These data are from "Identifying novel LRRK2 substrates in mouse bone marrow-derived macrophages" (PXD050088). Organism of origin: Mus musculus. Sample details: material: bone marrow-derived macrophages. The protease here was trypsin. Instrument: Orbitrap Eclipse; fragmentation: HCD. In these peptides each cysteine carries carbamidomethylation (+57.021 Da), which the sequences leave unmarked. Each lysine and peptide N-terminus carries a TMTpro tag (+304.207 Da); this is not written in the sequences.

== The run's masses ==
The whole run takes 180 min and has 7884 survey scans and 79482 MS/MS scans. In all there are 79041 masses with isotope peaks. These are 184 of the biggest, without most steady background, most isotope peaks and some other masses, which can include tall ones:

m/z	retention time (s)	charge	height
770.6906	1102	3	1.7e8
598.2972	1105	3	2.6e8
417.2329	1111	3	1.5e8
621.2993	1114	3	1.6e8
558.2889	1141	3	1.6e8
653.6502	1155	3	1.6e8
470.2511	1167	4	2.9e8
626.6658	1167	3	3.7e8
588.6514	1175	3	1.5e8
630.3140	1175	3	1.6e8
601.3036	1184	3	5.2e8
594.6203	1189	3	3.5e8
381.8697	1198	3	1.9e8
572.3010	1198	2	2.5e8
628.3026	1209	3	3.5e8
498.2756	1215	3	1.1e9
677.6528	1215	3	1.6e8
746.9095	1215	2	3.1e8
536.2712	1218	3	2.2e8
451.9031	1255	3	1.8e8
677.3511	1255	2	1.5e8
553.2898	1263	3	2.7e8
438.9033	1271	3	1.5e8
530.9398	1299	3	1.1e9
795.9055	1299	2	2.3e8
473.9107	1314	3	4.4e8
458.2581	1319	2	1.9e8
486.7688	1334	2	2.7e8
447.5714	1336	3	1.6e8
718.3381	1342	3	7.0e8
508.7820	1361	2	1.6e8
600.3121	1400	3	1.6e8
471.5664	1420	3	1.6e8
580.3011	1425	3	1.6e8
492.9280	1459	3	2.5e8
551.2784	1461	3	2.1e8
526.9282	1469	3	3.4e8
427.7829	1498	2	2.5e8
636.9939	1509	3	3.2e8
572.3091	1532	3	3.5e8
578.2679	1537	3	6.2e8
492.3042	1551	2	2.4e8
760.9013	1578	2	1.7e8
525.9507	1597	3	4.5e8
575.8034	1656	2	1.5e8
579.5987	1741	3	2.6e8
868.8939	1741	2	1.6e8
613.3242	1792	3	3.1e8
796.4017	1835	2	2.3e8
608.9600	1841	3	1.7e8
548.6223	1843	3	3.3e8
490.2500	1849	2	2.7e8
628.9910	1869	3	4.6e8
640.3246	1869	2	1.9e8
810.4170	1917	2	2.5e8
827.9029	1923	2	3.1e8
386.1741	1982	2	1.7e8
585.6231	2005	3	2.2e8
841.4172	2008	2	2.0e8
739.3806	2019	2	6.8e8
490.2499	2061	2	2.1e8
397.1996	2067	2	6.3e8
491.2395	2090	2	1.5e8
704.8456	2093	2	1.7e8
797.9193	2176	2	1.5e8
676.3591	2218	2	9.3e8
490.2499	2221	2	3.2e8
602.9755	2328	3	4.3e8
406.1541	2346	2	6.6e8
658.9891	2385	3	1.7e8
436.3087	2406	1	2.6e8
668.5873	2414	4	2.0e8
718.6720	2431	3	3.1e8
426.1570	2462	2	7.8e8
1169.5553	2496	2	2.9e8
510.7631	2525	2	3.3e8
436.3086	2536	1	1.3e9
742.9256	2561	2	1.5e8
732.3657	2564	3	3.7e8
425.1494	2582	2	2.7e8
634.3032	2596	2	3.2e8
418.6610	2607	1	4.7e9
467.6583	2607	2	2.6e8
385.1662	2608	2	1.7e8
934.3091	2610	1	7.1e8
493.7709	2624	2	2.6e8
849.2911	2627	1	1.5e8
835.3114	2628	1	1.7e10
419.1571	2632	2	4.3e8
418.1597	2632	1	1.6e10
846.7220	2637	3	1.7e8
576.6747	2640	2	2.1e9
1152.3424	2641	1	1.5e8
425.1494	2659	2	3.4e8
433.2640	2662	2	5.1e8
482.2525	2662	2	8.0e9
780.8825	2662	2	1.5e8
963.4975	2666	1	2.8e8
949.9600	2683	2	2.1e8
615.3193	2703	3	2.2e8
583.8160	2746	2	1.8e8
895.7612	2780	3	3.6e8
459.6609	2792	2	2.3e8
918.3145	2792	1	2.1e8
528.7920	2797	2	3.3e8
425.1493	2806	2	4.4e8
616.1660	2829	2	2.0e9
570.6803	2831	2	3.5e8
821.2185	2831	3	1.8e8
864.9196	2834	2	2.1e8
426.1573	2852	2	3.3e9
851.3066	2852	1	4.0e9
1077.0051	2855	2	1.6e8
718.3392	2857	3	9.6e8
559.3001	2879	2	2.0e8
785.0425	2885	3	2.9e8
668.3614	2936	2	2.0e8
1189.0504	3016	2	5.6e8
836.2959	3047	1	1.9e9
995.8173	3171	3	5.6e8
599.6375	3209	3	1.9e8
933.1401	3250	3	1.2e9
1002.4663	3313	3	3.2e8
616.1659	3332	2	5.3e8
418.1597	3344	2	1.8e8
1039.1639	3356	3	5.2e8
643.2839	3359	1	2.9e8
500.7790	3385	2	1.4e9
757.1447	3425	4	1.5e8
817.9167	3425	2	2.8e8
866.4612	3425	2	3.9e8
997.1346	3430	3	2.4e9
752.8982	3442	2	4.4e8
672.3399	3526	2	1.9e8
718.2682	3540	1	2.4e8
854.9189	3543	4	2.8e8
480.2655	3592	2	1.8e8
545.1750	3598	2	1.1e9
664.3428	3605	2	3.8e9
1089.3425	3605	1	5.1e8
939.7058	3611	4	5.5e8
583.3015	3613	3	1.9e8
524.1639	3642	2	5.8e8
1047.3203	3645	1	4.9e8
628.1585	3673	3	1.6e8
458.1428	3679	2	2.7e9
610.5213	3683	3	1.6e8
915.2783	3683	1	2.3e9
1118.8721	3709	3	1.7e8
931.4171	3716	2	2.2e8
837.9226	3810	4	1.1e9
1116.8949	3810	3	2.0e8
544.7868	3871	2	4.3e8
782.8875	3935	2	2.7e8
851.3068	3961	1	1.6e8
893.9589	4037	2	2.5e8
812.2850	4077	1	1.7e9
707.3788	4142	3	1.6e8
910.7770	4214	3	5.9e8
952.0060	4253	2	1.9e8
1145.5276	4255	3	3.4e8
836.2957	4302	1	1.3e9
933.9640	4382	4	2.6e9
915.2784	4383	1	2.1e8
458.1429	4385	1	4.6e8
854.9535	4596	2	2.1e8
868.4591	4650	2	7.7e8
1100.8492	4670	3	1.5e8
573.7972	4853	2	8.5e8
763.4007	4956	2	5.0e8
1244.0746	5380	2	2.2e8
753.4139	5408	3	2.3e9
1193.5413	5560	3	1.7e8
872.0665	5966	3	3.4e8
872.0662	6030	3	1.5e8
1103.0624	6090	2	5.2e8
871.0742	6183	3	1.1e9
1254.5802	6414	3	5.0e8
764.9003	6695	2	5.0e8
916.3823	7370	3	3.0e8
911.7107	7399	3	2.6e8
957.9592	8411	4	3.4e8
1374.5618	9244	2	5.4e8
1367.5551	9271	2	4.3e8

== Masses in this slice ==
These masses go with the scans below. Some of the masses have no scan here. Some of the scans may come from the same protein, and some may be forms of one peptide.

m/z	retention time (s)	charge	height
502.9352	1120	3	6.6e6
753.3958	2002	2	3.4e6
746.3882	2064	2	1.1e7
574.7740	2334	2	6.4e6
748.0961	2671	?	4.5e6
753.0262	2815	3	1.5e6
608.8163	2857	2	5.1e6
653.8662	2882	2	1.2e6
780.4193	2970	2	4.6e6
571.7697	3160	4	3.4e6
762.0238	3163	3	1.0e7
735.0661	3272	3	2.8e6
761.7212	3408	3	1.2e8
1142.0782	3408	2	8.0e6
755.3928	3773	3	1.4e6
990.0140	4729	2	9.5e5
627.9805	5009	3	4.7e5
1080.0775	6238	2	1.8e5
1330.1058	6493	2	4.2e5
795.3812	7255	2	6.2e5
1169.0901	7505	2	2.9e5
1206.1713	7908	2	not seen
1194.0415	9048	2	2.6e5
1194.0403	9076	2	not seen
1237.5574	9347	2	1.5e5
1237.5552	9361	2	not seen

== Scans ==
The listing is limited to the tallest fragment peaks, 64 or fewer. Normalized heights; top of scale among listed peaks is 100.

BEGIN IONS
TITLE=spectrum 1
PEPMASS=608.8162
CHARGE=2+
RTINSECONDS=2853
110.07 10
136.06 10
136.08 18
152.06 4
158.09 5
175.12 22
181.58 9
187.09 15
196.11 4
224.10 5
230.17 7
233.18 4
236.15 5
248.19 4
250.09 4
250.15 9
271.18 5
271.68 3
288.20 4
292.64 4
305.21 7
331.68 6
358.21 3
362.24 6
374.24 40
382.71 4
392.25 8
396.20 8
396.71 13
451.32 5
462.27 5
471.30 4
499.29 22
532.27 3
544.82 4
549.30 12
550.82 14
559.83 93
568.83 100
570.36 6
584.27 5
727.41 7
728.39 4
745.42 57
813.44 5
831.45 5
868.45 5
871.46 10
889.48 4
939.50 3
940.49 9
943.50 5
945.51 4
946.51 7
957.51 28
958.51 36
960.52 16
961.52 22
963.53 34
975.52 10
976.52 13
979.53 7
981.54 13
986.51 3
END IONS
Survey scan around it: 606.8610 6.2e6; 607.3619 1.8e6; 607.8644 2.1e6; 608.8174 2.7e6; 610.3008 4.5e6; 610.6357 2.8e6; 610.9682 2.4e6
Annotated peaks: 175.12 y1 +R, 288.20 y2 +L, 462.27 y4 +SS, 549.30 y5 +S, 745.42 y7 +PV, 158.09 y1-NH3, 271.18 y2-NH3, 358.21 y3-NH3, 532.27 y5-NH3, 727.41 y7-H2O, 728.39 y7-NH3, 570.36 b3-H3PO4, 831.45 b6-H3PO4, 559.83 prec-H3PO4^2, 305.21 whole tag
Best hit: S[+79.9663]PVSSSLR (0.99)
Protein: A-kinase anchor protein 17B (Akap17b, A2A3V1)

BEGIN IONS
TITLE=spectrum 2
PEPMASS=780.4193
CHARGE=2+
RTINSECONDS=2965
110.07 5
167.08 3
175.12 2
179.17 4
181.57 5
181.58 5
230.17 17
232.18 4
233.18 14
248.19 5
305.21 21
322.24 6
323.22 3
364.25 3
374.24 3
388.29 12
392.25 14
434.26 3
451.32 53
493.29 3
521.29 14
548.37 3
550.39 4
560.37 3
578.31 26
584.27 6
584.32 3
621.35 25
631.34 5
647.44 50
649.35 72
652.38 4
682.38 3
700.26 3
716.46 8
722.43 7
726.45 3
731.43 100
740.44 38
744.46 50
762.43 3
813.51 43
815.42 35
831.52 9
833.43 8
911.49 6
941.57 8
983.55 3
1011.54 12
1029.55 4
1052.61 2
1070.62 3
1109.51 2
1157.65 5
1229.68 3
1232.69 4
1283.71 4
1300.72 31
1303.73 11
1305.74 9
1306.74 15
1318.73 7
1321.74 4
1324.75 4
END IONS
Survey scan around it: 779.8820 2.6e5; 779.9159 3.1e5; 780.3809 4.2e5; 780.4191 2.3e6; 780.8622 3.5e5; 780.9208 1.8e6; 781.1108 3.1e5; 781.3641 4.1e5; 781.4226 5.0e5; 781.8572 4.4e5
Annotated peaks: 451.32 y1 +K, 550.39 y2 +V, 647.44 y3 +P, 911.49 y5 +PS[+79.9663], 392.25 b1 +S, 521.29 b2 +E, 578.31 b3 +G, 649.35 b4 +A, 1109.51 b8, 716.46 y4-H3PO4, 813.51 y5-H3PO4, 941.57 y7-H3PO4, 1070.62 y8-H3PO4, 631.34 b4-H2O, 815.42 b6-H3PO4, 1011.54 b8-H3PO4, 364.25 a1, 493.29 a2, 621.35 a4, 731.43 prec-H3PO4^2, 305.21 whole tag
Best hit: SEGAPS[+79.9663]PVK (0.99)
Protein: Protein ELYS (Ahctf1, Q8CJF7)

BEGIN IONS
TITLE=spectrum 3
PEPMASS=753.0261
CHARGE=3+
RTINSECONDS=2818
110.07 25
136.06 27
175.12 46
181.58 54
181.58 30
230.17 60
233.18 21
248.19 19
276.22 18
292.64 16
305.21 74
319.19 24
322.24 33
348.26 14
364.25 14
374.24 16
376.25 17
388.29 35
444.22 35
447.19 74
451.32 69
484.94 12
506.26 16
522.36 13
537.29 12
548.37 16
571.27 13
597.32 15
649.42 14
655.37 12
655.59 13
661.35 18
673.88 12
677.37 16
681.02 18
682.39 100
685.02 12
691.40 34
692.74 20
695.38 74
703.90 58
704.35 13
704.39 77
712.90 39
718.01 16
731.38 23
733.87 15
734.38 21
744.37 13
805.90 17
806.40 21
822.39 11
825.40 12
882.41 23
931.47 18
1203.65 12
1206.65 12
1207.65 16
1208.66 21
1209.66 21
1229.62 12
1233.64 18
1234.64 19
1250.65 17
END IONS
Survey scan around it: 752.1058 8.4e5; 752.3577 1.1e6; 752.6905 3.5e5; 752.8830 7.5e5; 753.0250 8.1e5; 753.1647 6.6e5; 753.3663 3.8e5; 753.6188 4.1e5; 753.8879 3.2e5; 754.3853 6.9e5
Annotated peaks: -
Best hit: not identified

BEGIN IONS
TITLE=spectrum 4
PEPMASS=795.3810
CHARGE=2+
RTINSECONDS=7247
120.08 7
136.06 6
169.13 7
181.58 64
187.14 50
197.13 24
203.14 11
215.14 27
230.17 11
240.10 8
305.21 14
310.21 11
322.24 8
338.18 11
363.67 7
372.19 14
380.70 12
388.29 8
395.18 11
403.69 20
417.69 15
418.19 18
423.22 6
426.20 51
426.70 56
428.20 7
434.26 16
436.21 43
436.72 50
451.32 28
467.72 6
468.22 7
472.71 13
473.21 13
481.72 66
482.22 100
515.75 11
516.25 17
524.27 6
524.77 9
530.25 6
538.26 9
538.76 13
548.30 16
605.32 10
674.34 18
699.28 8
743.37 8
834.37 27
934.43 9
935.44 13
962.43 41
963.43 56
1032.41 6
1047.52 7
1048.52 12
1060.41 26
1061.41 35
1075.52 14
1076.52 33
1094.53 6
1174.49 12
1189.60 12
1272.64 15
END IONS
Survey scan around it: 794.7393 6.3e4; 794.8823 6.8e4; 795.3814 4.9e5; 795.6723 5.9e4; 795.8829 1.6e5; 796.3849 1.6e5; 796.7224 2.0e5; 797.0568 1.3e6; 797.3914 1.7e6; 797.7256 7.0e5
Annotated peaks: 203.14 y2 +IA, 434.26 b1 +E, 548.30 b2 +N, 605.32 b3 +G, 1060.41 b6 +S[+79.9663]CQ, 674.34 b4-H3PO4, 834.37 b5-H3PO4, 962.43 b6-H3PO4, 1075.52 b7-H3PO4, 1032.41 a6, 305.21 whole tag
Best hit: ENGS[+79.9663]CQIITIA (0.90)
Protein: Polyamine-transporting ATPase 13A3 (Atp13a3, Q5XF89)

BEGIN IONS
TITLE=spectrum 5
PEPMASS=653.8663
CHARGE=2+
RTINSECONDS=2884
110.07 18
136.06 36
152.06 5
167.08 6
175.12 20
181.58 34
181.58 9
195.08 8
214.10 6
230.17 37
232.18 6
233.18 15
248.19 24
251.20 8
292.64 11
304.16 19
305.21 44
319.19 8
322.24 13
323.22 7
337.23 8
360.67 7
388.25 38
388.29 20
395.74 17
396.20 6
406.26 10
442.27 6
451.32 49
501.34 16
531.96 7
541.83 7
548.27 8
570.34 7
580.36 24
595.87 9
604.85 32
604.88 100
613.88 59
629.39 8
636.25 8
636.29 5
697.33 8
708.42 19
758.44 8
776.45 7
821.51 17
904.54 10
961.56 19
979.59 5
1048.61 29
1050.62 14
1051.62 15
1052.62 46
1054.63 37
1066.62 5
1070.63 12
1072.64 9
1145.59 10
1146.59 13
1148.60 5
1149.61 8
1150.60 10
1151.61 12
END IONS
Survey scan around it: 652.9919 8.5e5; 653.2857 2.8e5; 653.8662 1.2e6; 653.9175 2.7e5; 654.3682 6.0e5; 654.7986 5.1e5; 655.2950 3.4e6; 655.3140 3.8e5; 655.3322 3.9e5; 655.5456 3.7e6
Annotated peaks: 175.12 y1 +R, 304.16 y2 +E, 406.26 b1 +T, 305.21 whole tag
Best hit: TQPITSAER (0.25)

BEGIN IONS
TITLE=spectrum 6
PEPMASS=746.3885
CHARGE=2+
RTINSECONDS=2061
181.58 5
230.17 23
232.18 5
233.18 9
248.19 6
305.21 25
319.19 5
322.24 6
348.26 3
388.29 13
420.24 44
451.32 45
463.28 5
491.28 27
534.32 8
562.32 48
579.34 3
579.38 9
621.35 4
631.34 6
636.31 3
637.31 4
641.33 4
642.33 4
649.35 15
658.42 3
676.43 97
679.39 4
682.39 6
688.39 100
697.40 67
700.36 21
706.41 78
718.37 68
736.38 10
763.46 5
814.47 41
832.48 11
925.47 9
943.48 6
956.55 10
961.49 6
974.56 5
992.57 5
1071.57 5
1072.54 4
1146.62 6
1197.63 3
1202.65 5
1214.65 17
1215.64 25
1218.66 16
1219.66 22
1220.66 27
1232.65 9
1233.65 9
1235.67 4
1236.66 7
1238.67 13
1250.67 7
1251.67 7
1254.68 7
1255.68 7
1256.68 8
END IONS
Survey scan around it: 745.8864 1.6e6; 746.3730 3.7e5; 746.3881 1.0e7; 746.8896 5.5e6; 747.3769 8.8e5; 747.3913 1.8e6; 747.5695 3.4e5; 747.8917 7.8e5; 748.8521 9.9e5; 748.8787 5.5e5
Annotated peaks: 451.32 y1 +K, 579.38 y2 +Q, 676.43 y3 +P, 1072.54 y7, 420.24 b1 +D, 491.28 b2 +A, 562.32 b3 +A, 649.35 b4 +S, 658.42 y3-H2O, 832.48 y5-H3PO4, 974.56 y7-H3PO4, 631.34 b4-H2O, 718.37 b5-H3PO4, 943.48 b7-H3PO4, 463.28 a2, 534.32 a3, 621.35 a4, 697.40 prec-H3PO4^2, 305.21 whole tag
Best hit: DAASS[+79.9663]PQK (0.90); or DAAS[+79.9663]SPQK (0.10)
The doubt is over which residue is modified.
Protein: RNA polymerase II elongation factor ELL2 (Ell2, Q3UKU1)

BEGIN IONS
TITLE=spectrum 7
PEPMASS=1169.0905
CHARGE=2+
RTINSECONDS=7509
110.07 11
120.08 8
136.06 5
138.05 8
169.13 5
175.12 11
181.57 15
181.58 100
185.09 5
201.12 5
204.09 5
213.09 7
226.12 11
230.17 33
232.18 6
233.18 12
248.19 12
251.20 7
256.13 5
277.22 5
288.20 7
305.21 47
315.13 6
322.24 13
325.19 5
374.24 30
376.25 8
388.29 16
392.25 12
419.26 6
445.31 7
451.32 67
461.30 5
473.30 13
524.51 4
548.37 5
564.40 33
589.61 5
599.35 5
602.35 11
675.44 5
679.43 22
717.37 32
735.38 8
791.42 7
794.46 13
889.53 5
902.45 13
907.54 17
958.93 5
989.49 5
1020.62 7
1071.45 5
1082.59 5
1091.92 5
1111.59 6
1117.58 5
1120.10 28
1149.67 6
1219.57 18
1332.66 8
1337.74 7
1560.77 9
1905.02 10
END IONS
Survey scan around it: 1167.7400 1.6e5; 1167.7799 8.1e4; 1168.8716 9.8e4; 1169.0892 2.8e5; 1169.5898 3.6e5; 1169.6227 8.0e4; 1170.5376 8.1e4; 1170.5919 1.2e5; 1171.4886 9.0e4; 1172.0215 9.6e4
Annotated peaks: 451.32 y1 +K, 564.40 y2 +L, 679.43 y3 +D, 794.46 y4 +D, 907.54 y5 +L, 1020.62 y6 +I, 1149.67 y7 +E, 392.25 b1 +S, 735.38 b4 +VEN[+0.9840], 889.53 y5-H2O, 473.30 b2-H2O, 602.35 b3-H2O, 717.37 b4-H2O, 902.45 b6-H2O, 989.49 b7-H3PO4, 1219.57 b9-H3PO4, 1332.66 b10-H3PO4, 1560.77 b12-H3PO4, 1120.10 prec-H3PO4^2, 305.21 whole tag
Best hit: SVEN[+0.9840]GQS[+79.9663]TEILDDLK (0.90)
Protein: Protein ELYS (Ahctf1, Q8CJF7)

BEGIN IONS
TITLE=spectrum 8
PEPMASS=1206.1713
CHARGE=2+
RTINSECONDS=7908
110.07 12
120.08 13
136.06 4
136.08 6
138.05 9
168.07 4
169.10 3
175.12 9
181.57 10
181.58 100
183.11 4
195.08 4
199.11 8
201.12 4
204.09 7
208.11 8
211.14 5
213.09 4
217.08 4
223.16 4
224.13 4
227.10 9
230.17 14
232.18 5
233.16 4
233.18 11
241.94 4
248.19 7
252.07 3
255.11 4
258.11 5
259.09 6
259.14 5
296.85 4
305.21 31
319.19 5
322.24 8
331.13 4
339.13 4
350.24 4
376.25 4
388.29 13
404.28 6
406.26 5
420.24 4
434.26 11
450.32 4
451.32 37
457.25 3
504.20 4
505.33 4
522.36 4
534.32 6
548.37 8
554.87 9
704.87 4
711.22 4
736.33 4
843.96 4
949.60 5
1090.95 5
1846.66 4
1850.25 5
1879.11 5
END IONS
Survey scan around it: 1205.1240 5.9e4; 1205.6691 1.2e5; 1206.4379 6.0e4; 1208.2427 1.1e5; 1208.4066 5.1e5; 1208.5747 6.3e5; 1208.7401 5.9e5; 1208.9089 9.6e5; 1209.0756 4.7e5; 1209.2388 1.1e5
Annotated peaks: -
Best hit: unknown

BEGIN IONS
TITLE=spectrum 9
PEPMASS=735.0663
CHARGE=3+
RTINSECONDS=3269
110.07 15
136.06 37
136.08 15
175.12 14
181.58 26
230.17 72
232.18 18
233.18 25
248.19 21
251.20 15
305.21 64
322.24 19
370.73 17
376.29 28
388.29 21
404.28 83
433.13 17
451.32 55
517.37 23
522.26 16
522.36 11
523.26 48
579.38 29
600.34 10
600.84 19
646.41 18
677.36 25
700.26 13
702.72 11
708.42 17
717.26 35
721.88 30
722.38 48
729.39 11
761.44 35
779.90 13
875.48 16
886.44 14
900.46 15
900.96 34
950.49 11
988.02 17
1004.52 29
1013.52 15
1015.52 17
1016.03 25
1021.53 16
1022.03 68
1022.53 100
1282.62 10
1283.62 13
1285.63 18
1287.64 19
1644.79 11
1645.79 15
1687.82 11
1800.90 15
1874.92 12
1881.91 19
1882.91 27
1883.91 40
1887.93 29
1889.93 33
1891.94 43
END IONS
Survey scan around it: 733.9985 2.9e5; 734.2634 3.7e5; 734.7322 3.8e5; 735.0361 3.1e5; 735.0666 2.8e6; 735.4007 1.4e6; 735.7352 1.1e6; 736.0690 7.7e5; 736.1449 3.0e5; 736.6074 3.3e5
Annotated peaks: 451.32 y1 +K, 522.36 y2 +A, 579.38 y3 +G, 708.42 y4 +E, 600.34 y8^2, 721.88 y10^2 +NE, 900.46 y13^2 +IED, 404.28 b1 +V, 517.37 b2 +I, 646.41 b3 +E, 761.44 b4 +D, 875.48 b5 +N, 1004.52 b6 +E, 376.29 a1, 729.39 prec-NH3^3, 136.08 imm(Y), 305.21 whole tag, 722.38 y10^2 13C
Best hit: VIEDNEYTAREGAK (0.99)
Protein: Tyrosine-protein kinase Lyn (Lyn, P25911)

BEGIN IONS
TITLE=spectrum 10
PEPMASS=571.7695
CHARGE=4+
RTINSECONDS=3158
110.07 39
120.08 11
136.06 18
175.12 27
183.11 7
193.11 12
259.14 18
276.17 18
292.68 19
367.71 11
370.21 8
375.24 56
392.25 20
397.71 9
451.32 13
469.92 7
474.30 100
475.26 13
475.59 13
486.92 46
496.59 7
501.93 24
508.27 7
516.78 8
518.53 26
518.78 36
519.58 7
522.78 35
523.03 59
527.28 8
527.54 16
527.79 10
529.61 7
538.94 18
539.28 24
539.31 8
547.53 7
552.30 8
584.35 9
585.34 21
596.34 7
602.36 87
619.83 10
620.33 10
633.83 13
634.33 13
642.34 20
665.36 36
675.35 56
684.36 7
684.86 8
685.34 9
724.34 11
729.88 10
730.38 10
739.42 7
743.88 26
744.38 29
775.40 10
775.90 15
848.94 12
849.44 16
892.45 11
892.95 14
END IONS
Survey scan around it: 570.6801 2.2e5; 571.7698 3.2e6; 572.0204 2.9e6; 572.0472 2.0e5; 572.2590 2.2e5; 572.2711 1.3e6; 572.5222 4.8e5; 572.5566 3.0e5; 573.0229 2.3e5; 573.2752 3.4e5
Annotated peaks: 175.12 y1 +R, 276.17 y2 +T, 375.24 y3 +V, 474.30 y4 +V, 602.36 y5 +Q, 739.42 y6 +H, 370.21 y6^2, 392.25 b1 +S, 539.31 b2 +F, 596.34 b3 +G, 259.14 y2-NH3, 584.35 y5-H2O, 585.34 y5-NH3, 292.68 y5-H2O^2, 665.36 b4-H3PO4, 516.78 b7-H3PO4^2, 552.30 b8-H3PO4^2, 633.83 b9-H3PO4^2, 724.34 b10-H3PO4^2, 110.07 imm(H), 120.08 imm(F), 634.33 b9-H3PO4^2 13C
Best hit: SFGS[+79.9663]PNRAYT[+79.9663]HQVVTR (0.70); or SFGS[+79.9663]PNRAY[+79.9663]THQVVTR (0.30)
The doubt is over which residue is modified.
Protein: Cyclin-dependent kinase 7 (Cdk7, Q03147)

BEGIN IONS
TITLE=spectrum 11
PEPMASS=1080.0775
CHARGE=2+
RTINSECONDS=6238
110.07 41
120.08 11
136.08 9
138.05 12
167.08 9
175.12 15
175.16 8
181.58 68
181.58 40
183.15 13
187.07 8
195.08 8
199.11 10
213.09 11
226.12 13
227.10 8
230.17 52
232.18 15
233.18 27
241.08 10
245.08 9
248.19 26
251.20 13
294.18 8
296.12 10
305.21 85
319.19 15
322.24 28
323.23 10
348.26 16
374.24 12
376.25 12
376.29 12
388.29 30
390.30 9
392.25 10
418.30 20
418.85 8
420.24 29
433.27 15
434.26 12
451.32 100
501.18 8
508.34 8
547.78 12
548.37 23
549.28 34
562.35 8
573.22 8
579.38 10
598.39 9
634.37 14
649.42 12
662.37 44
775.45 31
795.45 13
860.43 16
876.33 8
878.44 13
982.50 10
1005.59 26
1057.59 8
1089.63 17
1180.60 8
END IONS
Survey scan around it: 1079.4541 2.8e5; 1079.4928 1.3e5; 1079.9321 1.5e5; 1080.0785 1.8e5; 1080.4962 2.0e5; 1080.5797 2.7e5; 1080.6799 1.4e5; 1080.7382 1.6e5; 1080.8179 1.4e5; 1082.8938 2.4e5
Annotated peaks: 451.32 y1 +K, 579.38 y2 +Q, 795.45 y4 +SE, 1005.59 y6 +PI, 420.24 b1 +D, 549.28 b2 +E, 662.37 b3 +I, 775.45 b4 +L, 562.35 y2-NH3, 392.25 a1, 634.37 a3, 305.21 whole tag
Best hit: DEILPTT[+79.9663]PISEQK (0.75); or DEILPT[+79.9663]TPISEQK (0.20)
The doubt is over which residue is modified.
Protein: Small ribosomal subunit protein uS3 (Rps3, P62908)

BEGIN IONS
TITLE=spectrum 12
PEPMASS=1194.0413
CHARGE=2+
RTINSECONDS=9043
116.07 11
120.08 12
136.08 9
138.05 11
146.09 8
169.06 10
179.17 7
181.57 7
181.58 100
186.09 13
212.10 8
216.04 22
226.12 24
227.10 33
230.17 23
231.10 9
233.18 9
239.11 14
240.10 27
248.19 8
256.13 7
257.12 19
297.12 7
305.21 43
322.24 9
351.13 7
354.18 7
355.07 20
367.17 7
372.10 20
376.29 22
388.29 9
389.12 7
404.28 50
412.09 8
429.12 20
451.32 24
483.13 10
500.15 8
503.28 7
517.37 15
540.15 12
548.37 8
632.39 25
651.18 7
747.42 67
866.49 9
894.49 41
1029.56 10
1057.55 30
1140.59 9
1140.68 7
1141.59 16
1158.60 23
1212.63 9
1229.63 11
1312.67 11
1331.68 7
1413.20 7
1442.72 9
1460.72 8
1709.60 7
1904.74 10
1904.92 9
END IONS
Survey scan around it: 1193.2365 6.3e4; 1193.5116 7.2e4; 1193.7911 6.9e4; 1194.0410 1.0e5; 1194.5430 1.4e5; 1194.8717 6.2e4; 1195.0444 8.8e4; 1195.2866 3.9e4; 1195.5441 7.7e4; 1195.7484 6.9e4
Annotated peaks: 116.07 y1 +P, 404.28 b1 +V, 517.37 b2 +L, 632.39 b3 +D, 747.42 b4 +D, 894.49 b5 +F, 1057.55 b6 +Y, 1158.60 b7 +T, 1229.63 b8 +A, 226.12 y2-H2O, 227.10 y2-NH3, 354.18 y3-H2O, 1140.59 b7-H2O, 1312.67 b9-H3PO4, 376.29 a1, 866.49 a5, 1029.56 a6, 120.08 imm(F), 136.08 imm(Y), 305.21 whole tag
Best hit: VLDDFYTAT[+79.9663]EGQYQQQP (0.80); or VLDDFYTATEGQY[+79.9663]QQQP (0.15)
The doubt is over which residue is modified.
Protein: Tyrosine-protein kinase Lyn (Lyn, P25911)

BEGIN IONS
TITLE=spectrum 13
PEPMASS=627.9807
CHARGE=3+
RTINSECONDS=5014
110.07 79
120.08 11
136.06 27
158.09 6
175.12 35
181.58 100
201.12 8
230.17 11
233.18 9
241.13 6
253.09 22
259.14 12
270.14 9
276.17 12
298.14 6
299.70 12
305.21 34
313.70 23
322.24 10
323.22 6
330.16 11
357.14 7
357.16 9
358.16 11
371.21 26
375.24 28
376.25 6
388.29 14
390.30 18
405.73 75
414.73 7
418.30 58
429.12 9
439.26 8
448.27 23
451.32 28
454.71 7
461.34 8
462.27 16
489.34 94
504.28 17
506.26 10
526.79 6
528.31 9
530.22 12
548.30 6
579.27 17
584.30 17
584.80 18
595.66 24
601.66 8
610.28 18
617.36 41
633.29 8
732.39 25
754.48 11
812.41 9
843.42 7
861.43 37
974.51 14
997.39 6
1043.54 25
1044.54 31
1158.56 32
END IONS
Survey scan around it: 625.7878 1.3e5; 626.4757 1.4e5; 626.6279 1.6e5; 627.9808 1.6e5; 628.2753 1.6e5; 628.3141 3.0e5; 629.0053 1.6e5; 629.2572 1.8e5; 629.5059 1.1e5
Annotated peaks: 175.12 y1 +R, 276.17 y2 +T, 375.24 y3 +V, 504.28 y4 +E, 617.36 y5 +L, 732.39 y6 +D, 861.43 y7 +E, 974.51 y8 +L, 418.30 b1 +L, 489.34 b2 +A, 313.70 b3^2 +H, 371.21 b4^2 +D, 454.71 b5^2 +S[+79.9663], 633.29 b8^2 +LED, 158.09 y1-NH3, 259.14 y2-NH3, 843.42 y7-H2O, 1043.54 y9-H3PO4, 1158.56 y10-H3PO4, 405.73 b5-H3PO4^2, 462.27 b6-H3PO4^2, 526.79 b7-H3PO4^2, 584.30 b8-H3PO4^2, 390.30 a1, 461.34 a2, 201.12 internal VT, 253.09 internal HD, 330.16 internal EVT, 358.16 internal LED, 110.07 imm(H), 305.21 whole tag, 584.80 b8-H3PO4^2 13C, 1044.54 y9-H3PO4 13C
Best hit: LAHDS[+79.9663]LEDLEVTR (0.99)
Protein: Polyamine-transporting ATPase 13A3 (Atp13a3, Q5XF89)

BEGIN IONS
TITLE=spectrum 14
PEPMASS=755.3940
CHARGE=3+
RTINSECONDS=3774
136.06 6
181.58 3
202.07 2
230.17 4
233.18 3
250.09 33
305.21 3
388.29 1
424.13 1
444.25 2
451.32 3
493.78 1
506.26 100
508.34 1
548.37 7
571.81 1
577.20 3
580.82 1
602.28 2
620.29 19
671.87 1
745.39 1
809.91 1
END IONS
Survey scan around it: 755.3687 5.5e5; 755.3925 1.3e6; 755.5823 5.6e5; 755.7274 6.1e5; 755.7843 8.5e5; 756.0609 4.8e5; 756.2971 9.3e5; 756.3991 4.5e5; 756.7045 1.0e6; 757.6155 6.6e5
Annotated peaks: 451.32 y1 +K, 548.37 y2 +P, 444.25 b5-H3PO4^2, 493.78 b6-H3PO4^2, 580.82 b8-H3PO4^2, 745.39 b11-H3PO4^2, 809.91 b12-H3PO4^2, 305.21 whole tag
Best hit: EREVS[+79.9663]VSSVTEEPK (0.90)
Protein: Protein ELYS (Ahctf1, Q8CJF7)

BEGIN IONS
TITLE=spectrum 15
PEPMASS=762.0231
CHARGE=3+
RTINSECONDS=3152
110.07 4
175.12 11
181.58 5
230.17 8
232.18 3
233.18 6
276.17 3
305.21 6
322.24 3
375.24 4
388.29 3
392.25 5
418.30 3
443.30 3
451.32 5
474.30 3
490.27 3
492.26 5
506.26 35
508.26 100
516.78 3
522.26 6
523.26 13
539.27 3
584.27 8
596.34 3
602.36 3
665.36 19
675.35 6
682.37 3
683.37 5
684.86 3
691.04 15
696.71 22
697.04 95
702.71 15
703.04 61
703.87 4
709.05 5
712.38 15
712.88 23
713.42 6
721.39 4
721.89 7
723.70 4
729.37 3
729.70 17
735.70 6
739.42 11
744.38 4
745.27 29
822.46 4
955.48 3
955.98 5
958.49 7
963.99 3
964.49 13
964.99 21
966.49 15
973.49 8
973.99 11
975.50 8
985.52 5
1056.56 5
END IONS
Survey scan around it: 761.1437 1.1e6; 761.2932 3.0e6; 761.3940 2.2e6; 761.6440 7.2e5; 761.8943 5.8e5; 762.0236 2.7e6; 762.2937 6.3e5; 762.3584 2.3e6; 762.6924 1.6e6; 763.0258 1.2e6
Annotated peaks: 175.12 y1 +R, 276.17 y2 +T, 375.24 y3 +V, 474.30 y4 +V, 602.36 y5 +Q, 739.42 y6 +H, 392.25 b1 +S, 596.34 b3 +FG, 822.46 y7-H3PO4, 985.52 y8-H3PO4, 1056.56 y9-H3PO4, 712.38 y12-H3PO4^2, 665.36 b4-H3PO4, 516.78 b7-H3PO4^2, 729.37 prec-H3PO4^3, 110.07 imm(H), 305.21 whole tag, 712.88 y12-H3PO4^2 13C
Best hit: SFGS[+79.9663]PNRAYT[+79.9663]HQVVTR (0.90)
Protein: Cyclin-dependent kinase 7 (Cdk7, Q03147)

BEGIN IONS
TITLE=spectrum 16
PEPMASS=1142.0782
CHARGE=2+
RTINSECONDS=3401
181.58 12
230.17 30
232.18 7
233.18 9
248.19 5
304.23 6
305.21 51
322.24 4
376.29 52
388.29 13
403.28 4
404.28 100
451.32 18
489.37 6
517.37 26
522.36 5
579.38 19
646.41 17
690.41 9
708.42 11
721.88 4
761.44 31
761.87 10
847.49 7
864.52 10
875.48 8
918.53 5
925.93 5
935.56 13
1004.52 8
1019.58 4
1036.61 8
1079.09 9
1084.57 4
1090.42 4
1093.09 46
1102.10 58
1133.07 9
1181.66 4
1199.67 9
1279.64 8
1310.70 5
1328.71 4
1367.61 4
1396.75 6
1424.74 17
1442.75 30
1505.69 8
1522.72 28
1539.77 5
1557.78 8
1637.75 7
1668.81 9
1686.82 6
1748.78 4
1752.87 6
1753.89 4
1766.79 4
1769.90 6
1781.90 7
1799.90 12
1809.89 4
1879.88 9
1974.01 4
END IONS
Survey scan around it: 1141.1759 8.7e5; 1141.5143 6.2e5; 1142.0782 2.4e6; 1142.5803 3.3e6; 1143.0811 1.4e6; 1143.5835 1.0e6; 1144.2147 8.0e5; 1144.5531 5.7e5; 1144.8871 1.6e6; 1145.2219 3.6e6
Against scan 9, this peptide measures about 79.96 Da heavier. The peaks in common include that scan's b3, b4, b5, b6, y1, y2, y3 and y4. Shifted by that mass, divided by the ion's charge: that scan's y10^2 to 761.87.
Annotated peaks: 451.32 y1 +K, 522.36 y2 +A, 579.38 y3 +G, 708.42 y4 +E, 864.52 y5 +R, 935.56 y6 +A, 1279.64 y8 +YT[+79.9663], 1522.72 y10 +NE, 761.87 y10^2, 1637.75 y11 +D, 1766.79 y12 +E, 1879.88 y13 +I, 404.28 b1 +V, 517.37 b2 +I, 646.41 b3 +E, 761.44 b4 +D, 875.48 b5 +N, 1004.52 b6 +E, 690.41 y4-H2O, 847.49 y5-NH3, 918.53 y6-NH3, 1181.66 y8-H3PO4, 1310.70 y9-H3PO4, 1424.74 y10-H3PO4, 1505.69 y10-NH3, 1539.77 y11-H3PO4, 1668.81 y12-H3PO4, 1748.78 y12-H2O, 1781.90 y13-H3PO4, 376.29 a1, 489.37 a2, 1093.09 prec-H3PO4^2, 1133.07 prec-H2O^2, 305.21 whole tag
Best hit: VIEDNEYT[+79.9663]AREGAK (0.98)
Protein: Tyrosine-protein kinase Lyn (Lyn, P25911)

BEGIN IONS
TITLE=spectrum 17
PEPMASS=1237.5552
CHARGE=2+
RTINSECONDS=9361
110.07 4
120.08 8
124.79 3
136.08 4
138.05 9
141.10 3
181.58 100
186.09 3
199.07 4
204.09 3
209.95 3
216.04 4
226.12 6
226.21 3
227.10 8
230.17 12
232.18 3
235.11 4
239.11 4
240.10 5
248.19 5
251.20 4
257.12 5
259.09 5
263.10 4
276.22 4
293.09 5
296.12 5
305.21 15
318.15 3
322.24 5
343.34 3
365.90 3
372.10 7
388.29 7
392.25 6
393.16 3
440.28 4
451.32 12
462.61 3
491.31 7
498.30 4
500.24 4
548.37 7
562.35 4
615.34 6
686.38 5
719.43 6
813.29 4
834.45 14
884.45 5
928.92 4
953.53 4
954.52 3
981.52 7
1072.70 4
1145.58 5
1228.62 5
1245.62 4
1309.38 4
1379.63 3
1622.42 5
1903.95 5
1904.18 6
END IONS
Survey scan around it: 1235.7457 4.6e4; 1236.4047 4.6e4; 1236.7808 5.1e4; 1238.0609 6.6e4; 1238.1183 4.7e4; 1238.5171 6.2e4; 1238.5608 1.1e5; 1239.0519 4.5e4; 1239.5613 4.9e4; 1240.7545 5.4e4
Annotated peaks: 500.24 y4, 392.25 b1 +S, 491.31 b2 +V, 719.43 b4 +LD, 834.45 b5 +D, 981.52 b6 +F, 1245.62 b8 +YT, 226.12 y2-H2O, 227.10 y2-NH3, 953.53 a6, 120.08 imm(F), 136.08 imm(Y), 305.21 whole tag
Best hit: SVLDDFYTAT[+79.9663]EGQYQQQP (0.65); or SVLDDFYTATEGQY[+79.9663]QQQP (0.10); or SVLDDFYT[+79.9663]ATEGQYQQQP (0.05); or SVLDDFY[+79.9663]TATEGQYQQQP (0.05)
The doubt is over which residue is modified.
Protein: Tyrosine-protein kinase Lyn (Lyn, P25911)

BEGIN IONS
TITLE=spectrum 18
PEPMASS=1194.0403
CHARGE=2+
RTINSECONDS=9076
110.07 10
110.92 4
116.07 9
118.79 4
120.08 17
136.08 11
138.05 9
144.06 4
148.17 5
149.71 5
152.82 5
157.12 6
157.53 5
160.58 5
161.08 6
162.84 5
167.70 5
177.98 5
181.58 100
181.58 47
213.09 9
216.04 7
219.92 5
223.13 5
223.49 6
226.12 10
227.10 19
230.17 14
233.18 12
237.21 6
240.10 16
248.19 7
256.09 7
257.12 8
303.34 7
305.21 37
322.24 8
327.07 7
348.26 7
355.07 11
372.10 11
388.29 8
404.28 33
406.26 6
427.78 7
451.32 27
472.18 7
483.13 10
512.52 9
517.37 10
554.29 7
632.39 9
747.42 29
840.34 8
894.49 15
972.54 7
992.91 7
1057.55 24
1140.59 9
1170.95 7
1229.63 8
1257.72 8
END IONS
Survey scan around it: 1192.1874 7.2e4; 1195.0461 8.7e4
Annotated peaks: 116.07 y1 +P, 404.28 b1 +V, 517.37 b2 +L, 632.39 b3 +D, 747.42 b4 +D, 894.49 b5 +F, 1057.55 b6 +Y, 1229.63 b8 +TA, 226.12 y2-H2O, 227.10 y2-NH3, 1140.59 b7-H2O, 120.08 imm(F), 136.08 imm(Y), 305.21 whole tag
Best hit: VLDDFYTAT[+79.9663]EGQYQQQP (0.65); or VLDDFYTATEGQY[+79.9663]QQQP (0.20); or VLDDFYT[+79.9663]ATEGQYQQQP (0.10)
The doubt is over which residue is modified.
Protein: Tyrosine-protein kinase Lyn (Lyn, P25911)

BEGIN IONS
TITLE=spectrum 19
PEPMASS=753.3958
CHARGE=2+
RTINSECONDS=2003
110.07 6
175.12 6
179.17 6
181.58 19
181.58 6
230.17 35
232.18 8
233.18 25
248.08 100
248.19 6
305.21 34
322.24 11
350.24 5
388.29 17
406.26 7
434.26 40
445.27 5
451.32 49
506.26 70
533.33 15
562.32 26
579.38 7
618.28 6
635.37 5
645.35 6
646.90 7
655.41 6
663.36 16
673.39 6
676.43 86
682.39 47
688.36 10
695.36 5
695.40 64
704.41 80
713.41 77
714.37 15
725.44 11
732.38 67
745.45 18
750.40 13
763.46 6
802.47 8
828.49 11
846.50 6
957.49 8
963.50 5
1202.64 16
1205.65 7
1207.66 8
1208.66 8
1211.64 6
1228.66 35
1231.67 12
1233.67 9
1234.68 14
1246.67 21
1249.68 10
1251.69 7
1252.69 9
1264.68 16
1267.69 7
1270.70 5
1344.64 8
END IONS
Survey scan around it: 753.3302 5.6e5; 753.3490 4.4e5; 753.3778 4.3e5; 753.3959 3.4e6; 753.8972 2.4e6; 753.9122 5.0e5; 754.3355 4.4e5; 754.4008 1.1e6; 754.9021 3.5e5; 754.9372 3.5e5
Annotated peaks: 451.32 y1 +K, 579.38 y2 +Q, 676.43 y3 +P, 434.26 b1 +E, 562.32 b2 +Q, 663.36 b3 +T, 745.45 y4-H3PO4, 846.50 y5-H3PO4, 645.35 b3-H2O, 732.38 b4-H3PO4, 957.49 b6-H3PO4, 406.26 a1, 635.37 a3, 704.41 prec-H3PO4^2, 305.21 whole tag
Best hit: EQTS[+79.9663]PQK (0.98)
Protein: Protein ELYS (Ahctf1, Q8CJF7)

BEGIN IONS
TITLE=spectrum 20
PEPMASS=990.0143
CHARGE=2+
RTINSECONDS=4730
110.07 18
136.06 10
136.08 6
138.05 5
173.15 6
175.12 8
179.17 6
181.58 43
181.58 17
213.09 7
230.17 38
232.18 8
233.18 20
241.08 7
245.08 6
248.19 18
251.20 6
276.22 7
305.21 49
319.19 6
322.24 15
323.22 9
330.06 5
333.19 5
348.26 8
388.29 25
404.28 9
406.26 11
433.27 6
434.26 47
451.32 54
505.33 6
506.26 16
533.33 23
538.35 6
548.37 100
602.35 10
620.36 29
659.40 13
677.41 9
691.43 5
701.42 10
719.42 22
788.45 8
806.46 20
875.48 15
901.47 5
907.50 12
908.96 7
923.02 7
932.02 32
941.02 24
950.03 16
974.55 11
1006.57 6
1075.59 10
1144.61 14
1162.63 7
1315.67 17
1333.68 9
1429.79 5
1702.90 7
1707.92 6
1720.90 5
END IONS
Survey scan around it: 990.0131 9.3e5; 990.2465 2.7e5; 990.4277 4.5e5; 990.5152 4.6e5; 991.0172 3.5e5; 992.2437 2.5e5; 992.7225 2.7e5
Annotated peaks: 451.32 y1 +K, 548.37 y2 +P, 677.41 y3 +E, 806.46 y4 +E, 907.50 y5 +T, 1006.57 y6 +V, 434.26 b1 +E, 533.33 b2 +V, 620.36 b3 +S, 719.42 b4 +V, 659.40 y3-H2O, 1162.63 y8-H3PO4, 602.35 b3-H2O, 701.42 b4-H2O, 788.45 b5-H3PO4, 875.48 b6-H3PO4, 974.55 b7-H3PO4, 1075.59 b8-H3PO4, 1333.68 b10-H3PO4, 406.26 a1, 505.33 a2, 691.43 a4, 941.02 prec-H3PO4^2, 305.21 whole tag
Best hit: EVSVS[+79.9663]SVTEEPK (0.50); or EVSVSS[+79.9663]VTEEPK (0.50)
The doubt is over which residue is modified.
Protein: Protein ELYS (Ahctf1, Q8CJF7)

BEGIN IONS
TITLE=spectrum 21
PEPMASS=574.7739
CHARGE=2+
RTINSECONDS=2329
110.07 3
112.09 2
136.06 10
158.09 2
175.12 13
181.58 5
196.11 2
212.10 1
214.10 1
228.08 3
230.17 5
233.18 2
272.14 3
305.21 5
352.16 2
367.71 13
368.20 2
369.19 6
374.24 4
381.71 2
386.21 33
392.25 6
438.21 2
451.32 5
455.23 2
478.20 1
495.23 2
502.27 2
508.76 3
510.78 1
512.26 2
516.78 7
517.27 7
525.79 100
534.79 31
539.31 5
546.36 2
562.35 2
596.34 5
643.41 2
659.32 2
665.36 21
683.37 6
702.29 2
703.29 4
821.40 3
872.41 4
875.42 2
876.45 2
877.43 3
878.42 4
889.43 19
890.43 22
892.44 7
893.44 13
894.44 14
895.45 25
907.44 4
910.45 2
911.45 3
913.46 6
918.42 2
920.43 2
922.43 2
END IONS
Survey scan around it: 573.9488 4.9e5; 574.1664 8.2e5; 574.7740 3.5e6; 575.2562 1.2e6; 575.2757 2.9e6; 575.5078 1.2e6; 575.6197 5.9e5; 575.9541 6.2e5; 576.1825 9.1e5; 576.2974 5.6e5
Against scan 15, this peptide measures about 1135.51 Da lighter. Recurring here: that scan's b1, b3 and y1.
Annotated peaks: 175.12 y1 +R, 386.21 y3 +PN, 392.25 b1 +S, 539.31 b2 +F, 596.34 b3 +G, 158.09 y1-NH3, 272.14 y2-NH3, 368.20 y3-H2O, 369.19 y3-NH3, 455.23 y4-H3PO4, 512.26 y5-H3PO4, 659.32 y6-H3PO4, 665.36 b4-H3PO4, 876.45 b6-H3PO4, 525.79 prec-H3PO4^2, 212.10 internal PN, 112.09 imm(R-NH3), 305.21 whole tag
Best hit: SFGS[+79.9663]PNR (0.99)
Protein: Cyclin-dependent kinase 7 (Cdk7, Q03147)

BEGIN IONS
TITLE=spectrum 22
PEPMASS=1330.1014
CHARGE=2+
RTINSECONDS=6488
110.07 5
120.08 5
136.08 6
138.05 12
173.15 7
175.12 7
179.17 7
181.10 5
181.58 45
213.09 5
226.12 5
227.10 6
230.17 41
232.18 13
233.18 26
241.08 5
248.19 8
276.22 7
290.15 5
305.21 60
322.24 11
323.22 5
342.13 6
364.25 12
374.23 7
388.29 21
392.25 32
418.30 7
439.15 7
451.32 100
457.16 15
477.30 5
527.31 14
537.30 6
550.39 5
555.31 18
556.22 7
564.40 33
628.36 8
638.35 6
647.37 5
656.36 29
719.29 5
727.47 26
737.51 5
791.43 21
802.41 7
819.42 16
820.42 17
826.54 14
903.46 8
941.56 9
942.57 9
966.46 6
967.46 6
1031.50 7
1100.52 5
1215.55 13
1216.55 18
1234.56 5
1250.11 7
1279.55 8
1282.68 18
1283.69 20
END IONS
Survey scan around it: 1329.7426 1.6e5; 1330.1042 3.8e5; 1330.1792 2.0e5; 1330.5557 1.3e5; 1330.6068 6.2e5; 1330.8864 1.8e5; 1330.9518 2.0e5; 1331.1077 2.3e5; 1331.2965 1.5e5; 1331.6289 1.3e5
Annotated peaks: 451.32 y1 +K, 564.40 y2 +L, 727.47 y3 +Y, 826.54 y4 +V, 941.56 y5 +D, 1282.68 y8 +PED, 392.25 b1 +S, 555.31 b2 +Y, 656.36 b3 +T, 819.42 b4 +Y, 966.46 b5 +M[+15.9949], 537.30 b2-H2O, 638.35 b3-H2O, 1031.50 b6-CH4SO, 1279.55 b8-H3PO4, 364.25 a1, 527.31 a2, 628.36 a3, 791.43 a4, 213.09 internal DP, 227.10 internal PE, 342.13 internal DPE, 457.16 internal DPED, 556.22 internal PEDDV, 719.29 internal PEDDVY, 136.08 imm(Y), 305.21 whole tag, 820.42 b4 13C, 942.57 y5 13C, 967.46 b5 13C, 1283.69 y8 13C
Best hit: SYTYM[+15.9949]ES[+79.9663]DPEDDVYLK (0.99)
Protein: Large ribosomal subunit protein uL1m (Mrpl1, Q99N96)

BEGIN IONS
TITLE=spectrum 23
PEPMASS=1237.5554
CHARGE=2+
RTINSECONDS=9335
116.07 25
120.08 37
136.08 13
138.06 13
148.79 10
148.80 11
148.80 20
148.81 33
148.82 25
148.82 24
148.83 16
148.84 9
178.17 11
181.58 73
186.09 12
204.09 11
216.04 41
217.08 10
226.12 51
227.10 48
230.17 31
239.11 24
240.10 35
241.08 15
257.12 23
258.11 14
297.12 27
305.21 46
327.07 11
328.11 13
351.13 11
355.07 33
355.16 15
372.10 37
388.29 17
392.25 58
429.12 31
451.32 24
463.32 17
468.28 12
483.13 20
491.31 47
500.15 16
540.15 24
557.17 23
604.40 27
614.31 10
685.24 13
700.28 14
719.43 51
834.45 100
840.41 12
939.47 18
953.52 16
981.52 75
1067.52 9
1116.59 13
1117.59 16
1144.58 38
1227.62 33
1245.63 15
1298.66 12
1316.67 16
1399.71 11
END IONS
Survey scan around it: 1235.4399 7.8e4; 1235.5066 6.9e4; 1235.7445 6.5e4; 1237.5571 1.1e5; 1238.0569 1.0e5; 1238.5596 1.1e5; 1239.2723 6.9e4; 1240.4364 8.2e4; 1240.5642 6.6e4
Annotated peaks: 116.07 y1 +P, 392.25 b1 +S, 491.31 b2 +V, 604.40 b3 +L, 719.43 b4 +D, 834.45 b5 +D, 981.52 b6 +F, 1144.58 b7 +Y, 1245.63 b8 +T, 1316.67 b9 +A, 226.12 y2-H2O, 227.10 y2-NH3, 355.16 y3-NH3, 1227.62 b8-H2O, 1298.66 b9-H2O, 1399.71 b10-H3PO4, 463.32 a2, 953.52 a6, 1116.59 a7, 120.08 imm(F), 136.08 imm(Y), 305.21 whole tag, 1117.59 a7 13C
Best hit: SVLDDFYTAT[+79.9663]EGQYQQQP (0.90); or SVLDDFYTATEGQY[+79.9663]QQQP (0.05)
The doubt is over which residue is modified.
Protein: Tyrosine-protein kinase Lyn (Lyn, P25911)

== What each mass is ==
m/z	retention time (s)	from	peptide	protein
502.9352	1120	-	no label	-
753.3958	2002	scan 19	EQTS[+79.9663]PQK	Ahctf1
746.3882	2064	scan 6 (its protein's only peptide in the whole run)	DAASS[+79.9663]PQK (site uncertain)	Ell2 (rests on one peptide)
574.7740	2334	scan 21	SFGS[+79.9663]PNR	Cdk7
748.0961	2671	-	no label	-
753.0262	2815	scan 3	no label	-
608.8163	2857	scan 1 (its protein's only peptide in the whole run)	S[+79.9663]PVSSSLR	Akap17b (rests on one peptide)
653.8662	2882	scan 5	TQPITSAER (only a guess)	-
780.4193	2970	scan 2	SEGAPS[+79.9663]PVK	Ahctf1
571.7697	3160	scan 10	SFGS[+79.9663]PNRAYT[+79.9663]HQVVTR (site uncertain)	Cdk7
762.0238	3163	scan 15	SFGS[+79.9663]PNRAYT[+79.9663]HQVVTR	Cdk7
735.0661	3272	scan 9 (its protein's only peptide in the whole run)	VIEDNEYTAREGAK	Lyn (rests on one peptide)
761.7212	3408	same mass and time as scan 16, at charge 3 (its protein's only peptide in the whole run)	VIEDNEYT[+79.9663]AREGAK	Lyn (rests on one peptide)
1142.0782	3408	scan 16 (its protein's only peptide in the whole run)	VIEDNEYT[+79.9663]AREGAK	Lyn (rests on one peptide)
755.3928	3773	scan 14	EREVS[+79.9663]VSSVTEEPK	Ahctf1
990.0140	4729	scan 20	EVSVS[+79.9663]SVTEEPK (site uncertain)	Ahctf1
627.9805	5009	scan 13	LAHDS[+79.9663]LEDLEVTR	Atp13a3
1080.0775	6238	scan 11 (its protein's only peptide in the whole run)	DEILPTT[+79.9663]PISEQK (site uncertain)	Rps3 (rests on one peptide)
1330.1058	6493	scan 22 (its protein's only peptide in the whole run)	SYTYM[+15.9949]ES[+79.9663]DPEDDVYLK	Mrpl1 (rests on one peptide)
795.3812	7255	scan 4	ENGS[+79.9663]CQIITIA	Atp13a3
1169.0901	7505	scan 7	SVEN[+0.9840]GQS[+79.9663]TEILDDLK	Ahctf1
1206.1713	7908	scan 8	no label	-
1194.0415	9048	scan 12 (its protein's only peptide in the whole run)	VLDDFYTAT[+79.9663]EGQYQQQP (site uncertain)	Lyn (rests on one peptide)
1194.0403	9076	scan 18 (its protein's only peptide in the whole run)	VLDDFYTAT[+79.9663]EGQYQQQP (site uncertain)	Lyn (rests on one peptide)
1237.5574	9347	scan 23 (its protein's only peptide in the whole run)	SVLDDFYTAT[+79.9663]EGQYQQQP (site uncertain)	Lyn (rests on one peptide)
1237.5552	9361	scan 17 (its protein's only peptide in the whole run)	SVLDDFYTAT[+79.9663]EGQYQQQP (site uncertain)	Lyn (rests on one peptide)

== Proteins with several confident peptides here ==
- Scans 2, 7, 14, 19 and 20: 5 peptides of Protein ELYS (Ahctf1, Q8CJF7). These scans cover residues 1376-1384, 1864-1878, 1924-1937 and 1977-1983 of its 2243 residues.
- Scans 4 and 13: 2 peptides of Polyamine-transporting ATPase 13A3 (Atp13a3, Q5XF89). These scans cover residues 809-821 and 1209-1219 of its 1219 residues.
- Scans 9, 12, 16, 17, 18 and 23: 3 peptides of Tyrosine-protein kinase Lyn (Lyn, P25911). These scans cover residues 391-404 and 495-512 of its 512 residues.
- Scans 10, 15 and 21: 2 peptides of Cyclin-dependent kinase 7 (Cdk7, Q03147). These scans cover residues 161-176 of its 346 residues.